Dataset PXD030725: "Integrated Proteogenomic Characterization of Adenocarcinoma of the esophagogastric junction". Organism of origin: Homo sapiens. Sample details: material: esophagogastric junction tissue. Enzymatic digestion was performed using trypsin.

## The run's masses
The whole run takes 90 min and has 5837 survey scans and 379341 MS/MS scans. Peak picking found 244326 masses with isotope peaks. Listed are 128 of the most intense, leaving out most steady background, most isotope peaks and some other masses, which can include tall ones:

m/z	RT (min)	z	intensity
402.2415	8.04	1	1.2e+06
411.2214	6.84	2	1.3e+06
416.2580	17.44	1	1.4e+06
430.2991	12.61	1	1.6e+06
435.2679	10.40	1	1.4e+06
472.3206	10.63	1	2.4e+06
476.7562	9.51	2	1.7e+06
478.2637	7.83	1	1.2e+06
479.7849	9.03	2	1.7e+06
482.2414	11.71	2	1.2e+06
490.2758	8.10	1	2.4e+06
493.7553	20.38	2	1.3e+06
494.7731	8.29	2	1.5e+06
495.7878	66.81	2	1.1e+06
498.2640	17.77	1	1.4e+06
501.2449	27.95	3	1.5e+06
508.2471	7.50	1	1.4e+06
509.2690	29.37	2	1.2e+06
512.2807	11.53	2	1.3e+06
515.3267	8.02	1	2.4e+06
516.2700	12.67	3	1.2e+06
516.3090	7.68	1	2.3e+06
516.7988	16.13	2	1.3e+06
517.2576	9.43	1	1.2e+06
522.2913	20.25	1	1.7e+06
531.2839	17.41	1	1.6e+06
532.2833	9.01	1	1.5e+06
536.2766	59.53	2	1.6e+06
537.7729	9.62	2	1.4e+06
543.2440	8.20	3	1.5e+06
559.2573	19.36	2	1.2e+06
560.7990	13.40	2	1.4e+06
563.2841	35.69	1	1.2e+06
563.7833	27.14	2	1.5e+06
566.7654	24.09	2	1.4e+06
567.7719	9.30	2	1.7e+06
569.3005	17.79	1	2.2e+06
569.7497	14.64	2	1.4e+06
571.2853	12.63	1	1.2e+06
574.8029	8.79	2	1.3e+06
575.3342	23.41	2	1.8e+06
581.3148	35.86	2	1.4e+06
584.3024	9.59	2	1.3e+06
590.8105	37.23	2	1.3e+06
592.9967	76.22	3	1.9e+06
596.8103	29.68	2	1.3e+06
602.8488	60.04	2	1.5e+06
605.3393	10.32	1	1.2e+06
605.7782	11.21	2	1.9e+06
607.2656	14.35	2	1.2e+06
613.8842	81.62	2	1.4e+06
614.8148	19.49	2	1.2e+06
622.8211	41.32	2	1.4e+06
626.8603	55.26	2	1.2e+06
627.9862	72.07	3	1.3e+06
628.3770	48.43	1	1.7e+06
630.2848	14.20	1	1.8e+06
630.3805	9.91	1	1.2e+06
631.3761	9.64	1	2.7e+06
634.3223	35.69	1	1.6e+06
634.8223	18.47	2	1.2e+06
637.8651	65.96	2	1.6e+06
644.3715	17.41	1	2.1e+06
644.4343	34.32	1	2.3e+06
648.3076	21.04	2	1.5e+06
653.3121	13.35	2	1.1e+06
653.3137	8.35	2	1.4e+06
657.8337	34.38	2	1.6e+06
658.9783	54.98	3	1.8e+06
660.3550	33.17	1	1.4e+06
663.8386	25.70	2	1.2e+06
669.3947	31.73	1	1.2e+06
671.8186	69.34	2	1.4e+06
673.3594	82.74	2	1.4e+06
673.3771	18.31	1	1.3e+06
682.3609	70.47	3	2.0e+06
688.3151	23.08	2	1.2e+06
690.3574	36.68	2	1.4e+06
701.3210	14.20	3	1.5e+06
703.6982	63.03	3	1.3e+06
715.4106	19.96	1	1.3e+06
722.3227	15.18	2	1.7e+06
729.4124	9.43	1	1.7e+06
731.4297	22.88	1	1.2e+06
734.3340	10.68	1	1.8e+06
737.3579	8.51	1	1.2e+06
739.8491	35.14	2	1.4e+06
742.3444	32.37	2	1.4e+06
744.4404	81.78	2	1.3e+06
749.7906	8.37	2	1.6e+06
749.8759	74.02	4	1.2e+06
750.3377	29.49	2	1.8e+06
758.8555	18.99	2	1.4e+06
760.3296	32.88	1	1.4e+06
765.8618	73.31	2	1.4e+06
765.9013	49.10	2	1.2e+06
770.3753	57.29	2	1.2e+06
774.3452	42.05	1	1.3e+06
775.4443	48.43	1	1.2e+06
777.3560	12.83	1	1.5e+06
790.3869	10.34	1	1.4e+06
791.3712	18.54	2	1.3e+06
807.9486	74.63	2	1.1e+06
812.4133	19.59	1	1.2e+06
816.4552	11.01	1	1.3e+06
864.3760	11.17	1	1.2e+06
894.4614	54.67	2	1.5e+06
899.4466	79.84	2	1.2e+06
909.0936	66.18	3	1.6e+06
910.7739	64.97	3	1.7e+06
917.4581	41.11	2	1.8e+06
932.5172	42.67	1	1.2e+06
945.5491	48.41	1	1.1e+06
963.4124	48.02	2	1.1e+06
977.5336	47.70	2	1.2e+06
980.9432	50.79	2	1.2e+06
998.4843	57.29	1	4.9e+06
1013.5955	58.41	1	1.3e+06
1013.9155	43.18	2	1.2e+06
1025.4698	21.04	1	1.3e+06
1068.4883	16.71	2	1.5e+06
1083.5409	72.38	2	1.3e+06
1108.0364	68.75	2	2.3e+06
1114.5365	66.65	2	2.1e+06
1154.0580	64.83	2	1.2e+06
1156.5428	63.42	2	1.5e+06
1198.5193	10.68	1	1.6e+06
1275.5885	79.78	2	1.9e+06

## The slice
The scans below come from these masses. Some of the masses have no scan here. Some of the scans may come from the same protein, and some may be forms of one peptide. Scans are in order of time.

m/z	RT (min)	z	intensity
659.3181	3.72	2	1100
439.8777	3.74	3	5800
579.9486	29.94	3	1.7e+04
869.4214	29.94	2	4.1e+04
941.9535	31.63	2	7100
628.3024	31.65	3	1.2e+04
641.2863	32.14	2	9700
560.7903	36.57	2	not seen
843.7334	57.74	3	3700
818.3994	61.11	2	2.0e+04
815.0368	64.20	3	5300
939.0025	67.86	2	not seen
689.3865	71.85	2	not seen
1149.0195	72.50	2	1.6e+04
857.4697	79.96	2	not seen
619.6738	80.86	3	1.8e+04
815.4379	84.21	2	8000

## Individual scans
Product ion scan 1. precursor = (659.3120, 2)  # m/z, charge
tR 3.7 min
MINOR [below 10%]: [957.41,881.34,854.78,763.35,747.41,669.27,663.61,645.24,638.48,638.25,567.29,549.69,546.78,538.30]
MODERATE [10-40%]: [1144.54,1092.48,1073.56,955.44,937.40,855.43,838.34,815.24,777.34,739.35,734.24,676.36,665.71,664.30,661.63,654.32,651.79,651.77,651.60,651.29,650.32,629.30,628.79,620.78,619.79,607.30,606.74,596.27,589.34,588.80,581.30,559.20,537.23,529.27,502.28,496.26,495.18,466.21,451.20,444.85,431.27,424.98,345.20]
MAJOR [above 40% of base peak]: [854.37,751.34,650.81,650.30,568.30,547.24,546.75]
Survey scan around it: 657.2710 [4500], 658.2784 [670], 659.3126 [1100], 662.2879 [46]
Interpretation: KPHTN[Deamidated]GDAPSHR (firm)
Ions assigned: y4 (496.26); y5 (567.29); y7 (739.35); y8 (854.37); y9 (955.44); y10 (1092.48); y10^2 (546.75); b7 (751.34); y6-H2O (664.30); y9-H2O (937.40); b3-H2O (345.20); precursor-H2O^2 (650.32); precursor-NH3^2 (650.81); int. PHTN[Deamidated] (451.20)

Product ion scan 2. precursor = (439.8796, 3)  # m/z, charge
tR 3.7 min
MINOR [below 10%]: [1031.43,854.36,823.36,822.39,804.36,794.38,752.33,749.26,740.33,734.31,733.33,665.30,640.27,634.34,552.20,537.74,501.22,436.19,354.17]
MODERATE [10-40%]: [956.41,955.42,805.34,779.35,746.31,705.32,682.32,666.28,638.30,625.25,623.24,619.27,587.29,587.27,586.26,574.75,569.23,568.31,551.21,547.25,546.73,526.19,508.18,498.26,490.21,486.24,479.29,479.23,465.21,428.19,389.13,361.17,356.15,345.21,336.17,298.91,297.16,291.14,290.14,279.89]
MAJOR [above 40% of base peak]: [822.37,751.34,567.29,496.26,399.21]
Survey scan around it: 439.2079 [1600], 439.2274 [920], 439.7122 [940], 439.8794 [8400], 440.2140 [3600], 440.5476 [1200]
Same neutral mass as scan 1, at another charge and at about the same time. Shared peaks include scan 1's b7, y4, y5, y8 and y9.
Interpretation: KPHTN[Deamidated]GDAPSHR (tentative)
Ions assigned: y3 (399.21); y4 (496.26); y5 (567.29); y6 (682.32); y8 (854.36); y9 (955.42); y10^2 (546.73); b7 (751.34); b8 (822.37); y4-NH3 (479.23); y6-NH3 (665.30); y7-H2O^2 (361.17); y10-H2O^2 (537.74); y11-H2O^2 (586.26); b3-H2O (345.21); b6-NH3 (619.27); b7-H2O (733.33); b7-NH3 (734.31); b8-H2O (804.36); b8-NH3 (805.34)

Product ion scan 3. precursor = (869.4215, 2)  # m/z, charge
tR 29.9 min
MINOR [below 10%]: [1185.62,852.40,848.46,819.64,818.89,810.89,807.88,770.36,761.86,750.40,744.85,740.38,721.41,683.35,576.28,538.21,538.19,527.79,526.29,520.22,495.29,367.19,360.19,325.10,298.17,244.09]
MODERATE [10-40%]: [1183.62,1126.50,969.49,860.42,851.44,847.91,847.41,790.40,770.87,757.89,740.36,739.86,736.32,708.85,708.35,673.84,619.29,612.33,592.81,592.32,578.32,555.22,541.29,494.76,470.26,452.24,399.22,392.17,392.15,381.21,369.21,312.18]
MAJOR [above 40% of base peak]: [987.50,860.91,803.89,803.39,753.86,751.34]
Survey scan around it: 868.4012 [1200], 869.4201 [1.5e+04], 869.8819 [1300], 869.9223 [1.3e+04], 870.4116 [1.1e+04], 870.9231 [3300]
Interpretation: TPLSAAAHTHPVYC[Carbamidomethyl]VN (firm)
Ions assigned: y3 (392.15); y4 (555.22); y6 (751.34); y9 (1126.50); y14^2 (770.36); y15^2 (818.89); b4 (399.22); b5 (470.26); b6 (541.29); b7 (612.33); b10 (987.50); b12 (1183.62); b12^2 (592.32); b13^2 (673.84); b14^2 (753.86); b15^2 (803.39); y4-NH3 (538.19); y14-NH3^2 (761.86); b4-H2O (381.21); b5-H2O (452.24); b10-H2O (969.49); b14-H2O^2 (744.85); precursor-H2O^2 (860.42); precursor-NH3^2 (860.91); int. PLSA (369.21); int. PVYC[Carbamidomethyl] (520.22); int. PVYC[Carbamidomethyl]V (619.29); b12^2 13C (592.81); y14^2 13C (770.87); b15^2 13C (803.89)

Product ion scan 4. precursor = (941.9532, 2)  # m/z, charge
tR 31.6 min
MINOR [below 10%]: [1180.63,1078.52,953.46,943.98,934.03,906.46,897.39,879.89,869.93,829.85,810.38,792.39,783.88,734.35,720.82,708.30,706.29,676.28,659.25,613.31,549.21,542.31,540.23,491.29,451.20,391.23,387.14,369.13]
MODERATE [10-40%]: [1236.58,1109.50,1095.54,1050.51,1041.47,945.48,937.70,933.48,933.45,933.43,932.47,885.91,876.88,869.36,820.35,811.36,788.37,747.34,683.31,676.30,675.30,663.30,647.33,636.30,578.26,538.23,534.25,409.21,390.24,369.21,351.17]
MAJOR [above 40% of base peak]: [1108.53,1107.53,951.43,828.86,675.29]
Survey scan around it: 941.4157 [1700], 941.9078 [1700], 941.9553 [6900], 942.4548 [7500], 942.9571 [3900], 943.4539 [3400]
Interpretation: IIYEQEGVYIHSSC[Carbamidomethyl]GK (firm)
Ions assigned: y4 (451.20); y5 (538.23); y6 (675.29); y7 (788.37); y8 (951.43); y9 (1050.51); y10 (1107.53); y11 (1236.58); y13^2 (747.34); y14^2 (828.86); b3 (390.24); b8 (932.47); b9 (1095.54); y8-H2O (933.43); y14-NH3^2 (820.35); b9-NH3 (1078.52); precursor-NH3^2 (933.45); int. IYEQ (534.25); y10 13C (1108.53)

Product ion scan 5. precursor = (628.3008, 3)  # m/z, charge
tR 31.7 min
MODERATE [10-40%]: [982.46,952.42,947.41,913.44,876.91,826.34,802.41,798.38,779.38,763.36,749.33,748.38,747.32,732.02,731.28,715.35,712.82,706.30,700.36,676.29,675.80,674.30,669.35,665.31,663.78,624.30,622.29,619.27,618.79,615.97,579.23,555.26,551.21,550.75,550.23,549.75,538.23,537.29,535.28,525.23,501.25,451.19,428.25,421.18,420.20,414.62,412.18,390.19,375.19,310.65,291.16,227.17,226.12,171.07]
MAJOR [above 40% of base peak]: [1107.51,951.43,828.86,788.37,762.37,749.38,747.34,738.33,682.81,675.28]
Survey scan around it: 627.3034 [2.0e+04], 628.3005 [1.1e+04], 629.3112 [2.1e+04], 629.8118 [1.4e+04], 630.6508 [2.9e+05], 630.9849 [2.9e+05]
Same neutral mass as scan 4, in a different charge state and at about the same time. Shared peaks include that scan's y4, y5, y6, y7, y8, y10, y13^2 and y14^2.
Interpretation: IIYEQEGVYIHSSC[Carbamidomethyl]GK (firm)
Ions assigned: y4 (451.19); y5 (538.23); y6 (675.28); y7 (788.37); y8 (951.43); y10 (1107.51); y11^2 (618.79); y12^2 (682.81); y13^2 (747.34); y14^2 (828.86); b2 (227.17); y12-NH3^2 (674.30); y13-H2O^2 (738.33); y15-NH3^2 (876.91); precursor-H2O^3 (622.29)

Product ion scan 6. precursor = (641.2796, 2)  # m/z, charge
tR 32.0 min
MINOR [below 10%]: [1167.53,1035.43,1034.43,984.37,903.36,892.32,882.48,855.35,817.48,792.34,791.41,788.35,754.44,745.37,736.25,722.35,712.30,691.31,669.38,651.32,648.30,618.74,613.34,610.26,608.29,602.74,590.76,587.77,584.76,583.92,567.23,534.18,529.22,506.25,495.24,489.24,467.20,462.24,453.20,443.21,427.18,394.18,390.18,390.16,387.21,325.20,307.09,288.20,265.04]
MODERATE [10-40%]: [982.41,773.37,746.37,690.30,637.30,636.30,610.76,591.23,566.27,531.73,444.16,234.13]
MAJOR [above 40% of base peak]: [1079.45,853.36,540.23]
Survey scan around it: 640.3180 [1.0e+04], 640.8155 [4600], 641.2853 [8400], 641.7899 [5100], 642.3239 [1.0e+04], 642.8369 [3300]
Interpretation: TTPEYVFHC[Carbamidomethyl]Q (firm)
Ions assigned: y3 (444.16); y4 (591.23); y5 (690.30); y6 (853.36); y6^2 (427.18); y7 (982.41); y8 (1079.45); y8^2 (540.23); y9^2 (590.76); y8-NH3^2 (531.73); int. PEY (390.16); int. PEYV (489.24); int. PEYVF (636.30)

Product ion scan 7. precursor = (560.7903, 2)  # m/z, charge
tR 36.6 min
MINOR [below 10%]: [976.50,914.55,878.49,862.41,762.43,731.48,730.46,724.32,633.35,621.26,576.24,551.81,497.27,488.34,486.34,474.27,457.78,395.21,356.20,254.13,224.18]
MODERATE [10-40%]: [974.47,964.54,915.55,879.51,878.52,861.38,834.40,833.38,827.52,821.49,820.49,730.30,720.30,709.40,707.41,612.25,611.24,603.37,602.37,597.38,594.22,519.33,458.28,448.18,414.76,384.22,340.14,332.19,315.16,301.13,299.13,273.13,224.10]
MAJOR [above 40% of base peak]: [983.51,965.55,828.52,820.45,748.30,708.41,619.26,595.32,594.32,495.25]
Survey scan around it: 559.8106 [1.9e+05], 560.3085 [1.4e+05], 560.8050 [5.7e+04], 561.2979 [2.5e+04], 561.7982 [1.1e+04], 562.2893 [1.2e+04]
Interpretation: HYGFNEILK (firm)
Ions assigned: y7 (820.45); y8 (983.51); b2 (301.13); b5 (619.26); b6 (748.30); b7 (861.38); b8 (974.47); b3-H2O (340.14); b6-H2O (730.30); a2 (273.13); a6 (720.30); a7 (833.38); int. GFNE (448.18)
Likely interfering peptide: GPSGLLVYQGK, charge 2, m/z 559.81; its peaks: y3 (332.19); y4 (495.25); y5 (594.32); y6 (707.41); y7 (820.49); y9 (964.54)

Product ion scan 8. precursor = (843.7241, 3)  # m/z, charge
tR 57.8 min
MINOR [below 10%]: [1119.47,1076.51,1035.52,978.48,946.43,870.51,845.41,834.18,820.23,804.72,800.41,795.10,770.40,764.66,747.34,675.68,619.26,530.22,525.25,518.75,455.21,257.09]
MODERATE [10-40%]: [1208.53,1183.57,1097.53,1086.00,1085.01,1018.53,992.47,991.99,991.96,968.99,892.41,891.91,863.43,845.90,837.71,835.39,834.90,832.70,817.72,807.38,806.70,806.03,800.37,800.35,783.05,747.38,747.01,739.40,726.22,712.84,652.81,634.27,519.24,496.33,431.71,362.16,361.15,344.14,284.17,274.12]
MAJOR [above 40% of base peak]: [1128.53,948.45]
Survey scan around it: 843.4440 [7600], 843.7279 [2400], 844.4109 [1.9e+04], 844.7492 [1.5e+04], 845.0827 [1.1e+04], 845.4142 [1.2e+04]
Interpretation: IC[Carbamidomethyl]SWSLDM[Oxidation]LSHPQDSMELVHK (good)
Ions assigned: y2 (284.17); y4 (496.33); y10 (1183.57); y15^2 (891.91); y16^2 (948.45); y17^2 (991.96); y18^2 (1085.01); y19^2 (1128.53); y20^2 (1208.53); y20^3 (806.03); b3 (361.15); b5 (634.27); b6 (747.34); y18-NH3^2 (1076.51); precursor-H2O^3 (837.71); y15^2 13C (892.41)

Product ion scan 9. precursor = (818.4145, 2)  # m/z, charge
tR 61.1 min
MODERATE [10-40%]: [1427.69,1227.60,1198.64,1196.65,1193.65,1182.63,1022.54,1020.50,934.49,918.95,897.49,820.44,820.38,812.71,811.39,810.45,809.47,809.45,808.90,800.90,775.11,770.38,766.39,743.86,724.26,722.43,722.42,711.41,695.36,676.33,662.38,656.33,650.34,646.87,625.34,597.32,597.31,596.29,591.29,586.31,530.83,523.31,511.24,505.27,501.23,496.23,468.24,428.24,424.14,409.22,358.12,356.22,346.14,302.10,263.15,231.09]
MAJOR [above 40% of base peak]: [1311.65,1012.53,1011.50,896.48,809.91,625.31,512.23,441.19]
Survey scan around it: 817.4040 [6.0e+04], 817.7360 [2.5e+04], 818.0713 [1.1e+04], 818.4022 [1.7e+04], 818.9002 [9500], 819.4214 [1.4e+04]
Interpretation: PLDDALDSSSILYAR (firm)
Ions assigned: y3 (409.22); y6 (722.42); y7 (809.45); y8 (896.48); y9 (1011.50); b4 (441.19); b5 (512.23); b6 (625.31); b12 (1227.60); y4-NH3 (505.27); a6 (597.32); precursor-NH3^2 (809.91); int. DDA (302.10)

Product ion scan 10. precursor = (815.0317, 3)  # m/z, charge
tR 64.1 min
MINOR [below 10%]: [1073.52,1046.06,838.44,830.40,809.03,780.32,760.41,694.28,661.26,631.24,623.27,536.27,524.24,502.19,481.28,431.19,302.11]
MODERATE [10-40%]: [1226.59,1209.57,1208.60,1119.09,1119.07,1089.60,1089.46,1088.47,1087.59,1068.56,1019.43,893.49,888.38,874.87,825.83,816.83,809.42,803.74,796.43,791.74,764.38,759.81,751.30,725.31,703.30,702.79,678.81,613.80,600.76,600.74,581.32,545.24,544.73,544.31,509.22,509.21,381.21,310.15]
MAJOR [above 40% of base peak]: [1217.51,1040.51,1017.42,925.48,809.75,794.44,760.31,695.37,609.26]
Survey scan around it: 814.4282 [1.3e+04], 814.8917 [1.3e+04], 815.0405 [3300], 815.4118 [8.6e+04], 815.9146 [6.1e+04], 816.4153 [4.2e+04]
Interpretation: GSEHLNSYEAEWDMVNTVSFK (firm)
Ions assigned: y3 (381.21); y5 (581.32); y6 (695.37); y7 (794.44); y8 (925.48); y9 (1040.51); y10 (1226.59); y10^2 (613.80); b5 (524.24); b7 (725.31); b8 (888.38); b9 (1017.42); b9^2 (509.22); b10 (1088.47); b10^2 (544.73); b11 (1217.51); b11^2 (609.26); b13^2 (759.81); b15^2 (874.87); y10-H2O (1208.60); y10-NH3 (1209.57); b11-NH3^2 (600.74); b13-NH3^2 (751.30); b14-NH3^2 (816.83); precursor-H2O^3 (809.03); int. WD (302.11)

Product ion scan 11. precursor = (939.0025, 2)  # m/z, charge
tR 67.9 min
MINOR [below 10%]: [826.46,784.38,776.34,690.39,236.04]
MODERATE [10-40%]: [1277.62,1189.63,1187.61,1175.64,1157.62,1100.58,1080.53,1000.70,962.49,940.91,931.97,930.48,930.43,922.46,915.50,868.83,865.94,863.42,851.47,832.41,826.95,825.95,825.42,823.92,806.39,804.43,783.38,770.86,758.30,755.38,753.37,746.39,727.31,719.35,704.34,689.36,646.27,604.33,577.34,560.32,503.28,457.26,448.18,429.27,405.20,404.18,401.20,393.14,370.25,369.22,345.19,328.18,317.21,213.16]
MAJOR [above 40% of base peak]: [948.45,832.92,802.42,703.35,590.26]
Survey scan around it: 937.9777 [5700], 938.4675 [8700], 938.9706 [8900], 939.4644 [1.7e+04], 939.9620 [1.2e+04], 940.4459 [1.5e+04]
Interpretation: LVVGGTYSGQIVLWDNR (firm)
Ions assigned: y3 (404.18); y4 (590.26); y5 (703.35); y6 (802.42); y7 (915.50); y9 (1100.58); y10 (1187.61); y14^2 (783.38); y15^2 (832.92); b2 (213.16); b7 (690.39); b10 (962.49); y15-H2O^2 (823.92); b12-NH3 (1157.62); precursor-NH3^2 (930.48)

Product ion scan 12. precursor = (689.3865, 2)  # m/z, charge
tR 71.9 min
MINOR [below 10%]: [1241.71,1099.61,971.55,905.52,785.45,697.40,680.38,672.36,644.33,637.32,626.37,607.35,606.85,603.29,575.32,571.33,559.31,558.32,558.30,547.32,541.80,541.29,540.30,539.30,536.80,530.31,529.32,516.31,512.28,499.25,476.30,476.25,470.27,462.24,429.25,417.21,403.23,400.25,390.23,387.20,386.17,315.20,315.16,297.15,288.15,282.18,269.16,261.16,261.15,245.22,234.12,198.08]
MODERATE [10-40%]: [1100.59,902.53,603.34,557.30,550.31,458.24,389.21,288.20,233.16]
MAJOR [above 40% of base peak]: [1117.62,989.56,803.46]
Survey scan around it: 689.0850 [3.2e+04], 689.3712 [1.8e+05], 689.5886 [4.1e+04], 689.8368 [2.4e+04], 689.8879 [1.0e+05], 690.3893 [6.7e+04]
Interpretation: FIQSVLSSIDLR (firm)
Ions assigned: y2 (288.20); y3 (403.23); y4 (516.31); y5 (603.34); y7 (803.46); y8 (902.53); y9 (989.56); y10 (1117.62); y10^2 (559.31); b2 (261.16); b3 (389.21); b4 (476.25); b5 (575.32); y6-H2O (672.36); y7-H2O (785.45); y9-H2O (971.55); y10-H2O (1099.61); y10-NH3 (1100.59); y10-H2O^2 (550.31); y11-H2O^2 (606.85); b4-H2O (458.24); b5-H2O (557.30); a2 (233.16); a5 (547.32); precursor-H2O^2 (680.38); int. LSS (288.15); int. QSV-H2O (297.15); int. QSV (315.16); y11-H2O^2 13C (607.35)

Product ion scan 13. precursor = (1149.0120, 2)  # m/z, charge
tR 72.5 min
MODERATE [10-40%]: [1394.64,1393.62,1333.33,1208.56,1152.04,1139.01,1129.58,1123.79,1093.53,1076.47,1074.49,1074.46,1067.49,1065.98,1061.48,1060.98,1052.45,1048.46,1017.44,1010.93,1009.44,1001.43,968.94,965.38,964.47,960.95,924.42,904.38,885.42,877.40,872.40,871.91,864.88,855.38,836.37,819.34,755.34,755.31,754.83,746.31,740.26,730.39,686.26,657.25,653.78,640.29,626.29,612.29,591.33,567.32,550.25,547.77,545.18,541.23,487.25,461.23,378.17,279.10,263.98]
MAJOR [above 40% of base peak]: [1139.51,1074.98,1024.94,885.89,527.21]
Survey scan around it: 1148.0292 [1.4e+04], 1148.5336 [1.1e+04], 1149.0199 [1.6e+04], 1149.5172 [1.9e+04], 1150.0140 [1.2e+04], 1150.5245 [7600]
Interpretation: NNKPLYSFEDNADYVYDVM (firm)
Ions assigned: y4 (527.21); y5 (626.29); y7 (904.38); b5 (567.32); b6 (730.39); b8 (964.47); b9 (1093.53); b10 (1208.56); b12 (1393.62); b13^2 (754.83); b14^2 (836.37); b15^2 (885.89); b17^2 (1024.94); b18^2 (1074.49); b13-NH3^2 (746.31); b15-NH3^2 (877.40); b18-NH3^2 (1065.98); int. DYV (378.17); int. DYVY (541.23); b13^2 13C (755.34); b18^2 13C (1074.98); b12 13C (1394.64)

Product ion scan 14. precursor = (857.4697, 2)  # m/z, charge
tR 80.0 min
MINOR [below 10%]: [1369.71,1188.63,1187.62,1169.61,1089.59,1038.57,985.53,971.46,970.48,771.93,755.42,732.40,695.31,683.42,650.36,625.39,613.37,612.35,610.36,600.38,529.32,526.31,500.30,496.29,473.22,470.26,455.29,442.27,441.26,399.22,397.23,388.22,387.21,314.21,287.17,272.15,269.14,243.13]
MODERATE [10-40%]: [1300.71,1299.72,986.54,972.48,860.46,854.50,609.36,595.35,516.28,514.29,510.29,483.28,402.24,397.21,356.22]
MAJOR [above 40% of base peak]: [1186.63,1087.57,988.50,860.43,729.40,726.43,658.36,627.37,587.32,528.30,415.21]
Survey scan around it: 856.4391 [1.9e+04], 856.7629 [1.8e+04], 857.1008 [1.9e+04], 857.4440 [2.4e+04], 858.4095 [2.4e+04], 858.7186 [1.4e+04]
Interpretation: TAIEIVVQMAAANGIGR (firm)
Ions assigned: y4 (402.24); y5 (516.28); y6 (587.32); y7 (658.36); y8 (729.40); y9 (860.43); y10 (988.50); y11 (1087.57); y12 (1186.63); y13 (1299.72); y13^2 (650.36); b4 (415.21); b5 (528.30); b6 (627.37); b7 (726.43); b8 (854.50); b9 (985.53); b14 (1369.71); y10-NH3 (971.46); y12-NH3 (1169.61); b4-H2O (397.21); b5-H2O (510.29); b6-H2O (609.36); b10-H2O (1038.57); int. IE (243.13); int. IEI (356.22); int. IEIV (455.29); b9 13C (986.54); y13 13C (1300.71)

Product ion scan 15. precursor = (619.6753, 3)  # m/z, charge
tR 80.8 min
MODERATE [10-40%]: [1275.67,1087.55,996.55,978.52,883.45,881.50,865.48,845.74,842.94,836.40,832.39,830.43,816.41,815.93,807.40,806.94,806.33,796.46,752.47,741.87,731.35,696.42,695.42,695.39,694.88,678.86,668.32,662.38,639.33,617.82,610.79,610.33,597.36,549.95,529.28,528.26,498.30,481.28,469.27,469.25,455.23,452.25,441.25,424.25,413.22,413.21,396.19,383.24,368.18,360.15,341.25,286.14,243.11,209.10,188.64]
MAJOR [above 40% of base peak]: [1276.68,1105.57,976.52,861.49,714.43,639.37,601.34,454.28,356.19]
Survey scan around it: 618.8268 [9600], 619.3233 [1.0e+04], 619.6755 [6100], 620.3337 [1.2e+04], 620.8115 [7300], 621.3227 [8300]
Interpretation: LLGGQIGLEDFIFAHVK (fair); alternatively LLGGQLGLEDFIFAHVK (speculative)
Ions assigned for the first candidate: y3 (383.24); y4 (454.28); y5 (601.34); y6 (714.43); y7 (861.49); y8 (976.52); y9 (1105.57); y11 (1275.67); y12^2 (694.88); y15^2 (815.93); b5 (469.27); b7 (639.37); b8 (752.47); b9 (881.50); y9-H2O (1087.55); y15-H2O^2 (806.94); b5-NH3 (452.25); b10-H2O (978.52); int. AH (209.10); int. LGGQ (356.19); y12^2 13C (695.39); y11 13C (1276.68)

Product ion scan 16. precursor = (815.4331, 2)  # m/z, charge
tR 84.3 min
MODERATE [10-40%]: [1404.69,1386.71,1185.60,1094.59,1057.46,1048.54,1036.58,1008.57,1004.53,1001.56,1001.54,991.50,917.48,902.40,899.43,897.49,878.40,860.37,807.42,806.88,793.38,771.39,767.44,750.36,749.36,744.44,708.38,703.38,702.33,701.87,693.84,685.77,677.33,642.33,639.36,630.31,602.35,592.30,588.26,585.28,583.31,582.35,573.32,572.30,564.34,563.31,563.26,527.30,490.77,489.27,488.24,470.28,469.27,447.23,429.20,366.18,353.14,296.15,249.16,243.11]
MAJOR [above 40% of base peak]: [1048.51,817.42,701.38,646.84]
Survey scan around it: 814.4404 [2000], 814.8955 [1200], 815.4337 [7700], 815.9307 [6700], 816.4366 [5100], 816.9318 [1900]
Interpretation: LLGGQIGLEDFIFAH (fair)
Ions assigned: y6 (749.36); y7 (878.40); y8 (991.50); y9 (1048.51); b6 (582.35); y10-H2O^2 (572.30); y13-NH3^2 (693.84); b6-H2O (564.34); b13-NH3 (1386.71)

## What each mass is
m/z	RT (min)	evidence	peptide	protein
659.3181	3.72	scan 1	KPHTN[Deamidated]GDAPSHR	TBC1D15
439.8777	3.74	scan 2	KPHTN[Deamidated]GDAPSHR (uncertain)	TBC1D15, if the peptide is right
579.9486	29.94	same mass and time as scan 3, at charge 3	TPLSAAAHTHPVYC[Carbamidomethyl]VN	DYNC1I2 (or a close relative)
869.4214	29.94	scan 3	TPLSAAAHTHPVYC[Carbamidomethyl]VN	DYNC1I2 (or a close relative)
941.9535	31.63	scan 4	IIYEQEGVYIHSSC[Carbamidomethyl]GK	TBC1D15
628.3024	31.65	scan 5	IIYEQEGVYIHSSC[Carbamidomethyl]GK	TBC1D15
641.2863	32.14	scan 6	TTPEYVFHC[Carbamidomethyl]Q	DYNC1I2 (or a close relative)
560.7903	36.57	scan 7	HYGFNEILK	TBC1D15
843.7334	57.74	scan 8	IC[Carbamidomethyl]SWSLDM[Oxidation]LSHPQDSMELVHK	DYNC1I2
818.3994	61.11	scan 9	PLDDALDSSSILYAR	TBC1D15
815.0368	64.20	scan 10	GSEHLNSYEAEWDMVNTVSFK	TBC1D15
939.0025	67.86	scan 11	LVVGGTYSGQIVLWDNR	DYNC1I2 (or a close relative)
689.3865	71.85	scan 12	FIQSVLSSIDLR	PGM5
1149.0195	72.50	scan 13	NNKPLYSFEDNADYVYDVM	DYNC1I2
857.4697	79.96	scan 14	TAIEIVVQMAAANGIGR	PGM5
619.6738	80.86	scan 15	LLGGQIGLEDFIFAHVK (I or L uncertain)	GIPC1 (or a close relative)
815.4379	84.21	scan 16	LLGGQIGLEDFIFAH (uncertain)	GIPC1 (or a close relative), if the peptide is right

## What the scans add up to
- Scans 1, 4, 5, 7, 9 and 10: 5 peptides of TBC1 domain family member 15 (TBC1D15, Q8TC07). These scans cover residues 11-26, 53-67, 87-107, 109-120 and 581-589 of its 691 residues. Scan 2 may belong here too.
- Scans 3, 6, 8, 11 and 13: 5 peptides of Cytoplasmic dynein 1 intermediate chain 2 (DYNC1I2, Q13409). These scans cover residues 323-332, 347-363, 373-388, 407-427 and 513-531 of its 638 residues. 3 of the peptides could also come from a close relative.
- Scans 12 and 14: 2 peptides of Phosphoglucomutase-like protein 5 (PGM5, Q15124). These scans cover residues 44-55 and 74-90 of its 567 residues.